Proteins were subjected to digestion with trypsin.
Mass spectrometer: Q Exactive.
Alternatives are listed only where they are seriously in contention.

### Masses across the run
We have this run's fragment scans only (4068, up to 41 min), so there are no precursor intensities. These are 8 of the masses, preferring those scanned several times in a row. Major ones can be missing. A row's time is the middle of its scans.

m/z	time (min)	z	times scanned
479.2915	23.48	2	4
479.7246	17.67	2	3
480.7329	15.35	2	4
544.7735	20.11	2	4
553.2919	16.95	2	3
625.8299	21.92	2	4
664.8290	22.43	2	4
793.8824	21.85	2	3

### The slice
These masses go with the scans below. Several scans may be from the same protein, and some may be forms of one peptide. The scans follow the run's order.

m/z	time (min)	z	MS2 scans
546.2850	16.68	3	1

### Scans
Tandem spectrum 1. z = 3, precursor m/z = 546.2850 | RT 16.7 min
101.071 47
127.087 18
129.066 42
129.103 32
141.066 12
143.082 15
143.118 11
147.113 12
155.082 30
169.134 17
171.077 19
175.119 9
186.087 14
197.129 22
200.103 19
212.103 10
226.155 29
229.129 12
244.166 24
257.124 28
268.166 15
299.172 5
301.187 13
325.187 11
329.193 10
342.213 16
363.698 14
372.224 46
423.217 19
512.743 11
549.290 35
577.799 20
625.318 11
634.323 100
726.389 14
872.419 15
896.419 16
Peak identities:
147.113: y1 +K
244.166: y2 +P
301.187: y3 +G
634.323: y13^2
129.066: b2 +GA
200.103: b3 +A
257.124: b4 +G
625.318: b14^2
129.103: y1-18
226.155: y2-18
101.071: a2
229.129: a4
268.166: int GIP
325.187: int GIPG
Suggested sequence: GAAGIPGPKGDRGDSGPK 0.90

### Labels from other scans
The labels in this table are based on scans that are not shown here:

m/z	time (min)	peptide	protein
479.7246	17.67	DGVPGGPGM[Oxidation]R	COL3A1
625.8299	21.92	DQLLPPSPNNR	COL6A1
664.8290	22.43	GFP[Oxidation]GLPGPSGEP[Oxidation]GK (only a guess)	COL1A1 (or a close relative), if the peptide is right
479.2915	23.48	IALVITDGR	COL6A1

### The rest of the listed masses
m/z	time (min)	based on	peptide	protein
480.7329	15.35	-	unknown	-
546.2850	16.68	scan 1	GAAGIPGPKGDRGDSGPK	-
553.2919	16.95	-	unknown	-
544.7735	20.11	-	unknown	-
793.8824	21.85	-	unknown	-